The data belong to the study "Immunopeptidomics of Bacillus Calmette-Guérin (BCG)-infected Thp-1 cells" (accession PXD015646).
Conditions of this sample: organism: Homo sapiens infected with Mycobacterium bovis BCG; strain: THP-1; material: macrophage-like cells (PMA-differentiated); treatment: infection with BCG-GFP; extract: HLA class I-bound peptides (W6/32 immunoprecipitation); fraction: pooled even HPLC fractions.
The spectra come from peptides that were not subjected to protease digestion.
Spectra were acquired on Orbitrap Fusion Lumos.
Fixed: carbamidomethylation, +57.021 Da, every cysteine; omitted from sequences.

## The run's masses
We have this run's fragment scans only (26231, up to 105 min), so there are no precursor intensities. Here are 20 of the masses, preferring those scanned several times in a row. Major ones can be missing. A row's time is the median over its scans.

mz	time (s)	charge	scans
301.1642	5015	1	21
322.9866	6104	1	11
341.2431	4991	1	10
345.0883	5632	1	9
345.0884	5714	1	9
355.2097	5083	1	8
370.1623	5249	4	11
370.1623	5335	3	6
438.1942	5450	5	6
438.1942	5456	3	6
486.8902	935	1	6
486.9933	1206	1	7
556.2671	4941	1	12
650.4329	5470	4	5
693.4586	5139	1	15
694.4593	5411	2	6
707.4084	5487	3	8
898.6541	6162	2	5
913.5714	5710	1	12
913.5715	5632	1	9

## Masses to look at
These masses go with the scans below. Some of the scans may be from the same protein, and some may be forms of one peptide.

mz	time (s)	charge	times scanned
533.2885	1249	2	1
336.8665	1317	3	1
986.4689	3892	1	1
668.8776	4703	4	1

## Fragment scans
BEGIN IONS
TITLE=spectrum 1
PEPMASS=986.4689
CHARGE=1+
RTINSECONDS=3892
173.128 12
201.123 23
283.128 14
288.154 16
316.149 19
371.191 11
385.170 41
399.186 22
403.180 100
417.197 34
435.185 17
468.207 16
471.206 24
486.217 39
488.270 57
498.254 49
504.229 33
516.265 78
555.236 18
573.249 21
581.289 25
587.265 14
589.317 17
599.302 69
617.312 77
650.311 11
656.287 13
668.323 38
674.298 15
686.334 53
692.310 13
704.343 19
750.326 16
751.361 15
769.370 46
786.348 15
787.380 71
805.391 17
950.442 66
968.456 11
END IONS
Ranked matches:
* SISDITSTY (high, 99%)
From: NLR family CARD domain-containing protein 4 (NLRC4, Q9NPP4, Homo sapiens)
Fragment annotation:
a2: 173.128
b2: 201.123
y2: 283.128
b3: 288.154
internal ISD: 316.149
b4-H2O: 385.170
b4: 403.180
internal SDIT: 417.197
y4: 471.206
a5: 488.270
b5-H2O: 498.254
b5: 516.265
a6: 589.317
b6-H2O: 599.302
b6: 617.312
b7-H2O: 686.334
b7: 704.343
y7: 786.348
b8-H2O: 787.380
b8: 805.391
parent-H2O: 968.456

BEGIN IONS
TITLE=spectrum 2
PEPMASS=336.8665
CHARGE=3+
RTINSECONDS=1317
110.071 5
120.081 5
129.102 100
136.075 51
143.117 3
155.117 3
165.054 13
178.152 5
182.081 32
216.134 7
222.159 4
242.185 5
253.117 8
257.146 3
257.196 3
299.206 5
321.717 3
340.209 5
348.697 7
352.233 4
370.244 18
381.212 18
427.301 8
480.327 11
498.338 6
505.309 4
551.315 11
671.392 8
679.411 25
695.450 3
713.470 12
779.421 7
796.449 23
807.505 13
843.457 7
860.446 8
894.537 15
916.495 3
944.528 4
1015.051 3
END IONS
Ranked matches:
* NSKKGLKAY (fairly high, 95%)
* SNKKVAKAY (very low, 5%)
From: Myomegalin (PDE4DIP, Q5VU43, Homo sapiens)
Fragment annotation (best match):
imm Y: 136.075
y1: 182.081
y2: 253.117
internal KGL: 299.206
y6^2+: 340.209
internal GLKA: 370.244
y3: 381.212
internal KKGL: 427.301
y5: 551.315
y6: 679.411
y7: 807.505
y8: 894.537

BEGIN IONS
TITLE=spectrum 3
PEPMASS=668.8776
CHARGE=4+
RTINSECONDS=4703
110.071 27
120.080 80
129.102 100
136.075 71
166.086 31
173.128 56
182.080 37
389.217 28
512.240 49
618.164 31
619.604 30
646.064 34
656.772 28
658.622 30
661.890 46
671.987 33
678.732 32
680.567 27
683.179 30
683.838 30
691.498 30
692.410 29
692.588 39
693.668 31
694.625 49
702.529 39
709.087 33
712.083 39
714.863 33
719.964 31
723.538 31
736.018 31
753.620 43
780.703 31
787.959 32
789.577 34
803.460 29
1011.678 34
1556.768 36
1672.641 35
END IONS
Ranked matches: no peptide assigned

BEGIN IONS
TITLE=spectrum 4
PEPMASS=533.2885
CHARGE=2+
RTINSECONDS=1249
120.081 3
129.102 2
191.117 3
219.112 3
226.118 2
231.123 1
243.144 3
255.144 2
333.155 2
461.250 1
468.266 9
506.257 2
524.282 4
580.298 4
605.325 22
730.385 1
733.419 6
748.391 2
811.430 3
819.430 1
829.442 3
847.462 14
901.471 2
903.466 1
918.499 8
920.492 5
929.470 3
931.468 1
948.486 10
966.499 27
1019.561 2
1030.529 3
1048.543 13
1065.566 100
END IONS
Ranked matches:
* FANKHGRHV (high, 99%)
From: Myomegalin (PDE4DIP, Q5VU43, Homo sapiens)
Fragment annotation:
imm F: 120.081
a2: 191.117
b2: 219.112
y2: 255.144
b3: 333.155
b4: 461.250
y4: 468.266
parent-H2O^2+: 524.282
b5-H2O: 580.298
y5: 605.325
y6: 733.419
b7: 811.430
y7: 847.462
y8-NH3: 901.471
y8: 918.499
a8: 920.492
b8-NH3: 931.468
b8: 948.486
parent: 1065.566

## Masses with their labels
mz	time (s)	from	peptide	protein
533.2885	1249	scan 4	FANKHGRHV	PDE4DIP
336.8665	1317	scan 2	NSKKGLKAY	PDE4DIP
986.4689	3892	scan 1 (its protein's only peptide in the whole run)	SISDITSTY	NLRC4 (rests on one peptide)
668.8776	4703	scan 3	no label	-

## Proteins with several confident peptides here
- Scans 2 and 4: 2 peptides of Myomegalin (PDE4DIP, Q5VU43, Homo sapiens). These scans cover residues 2022-2030 and 2172-2180 of its 2346 residues.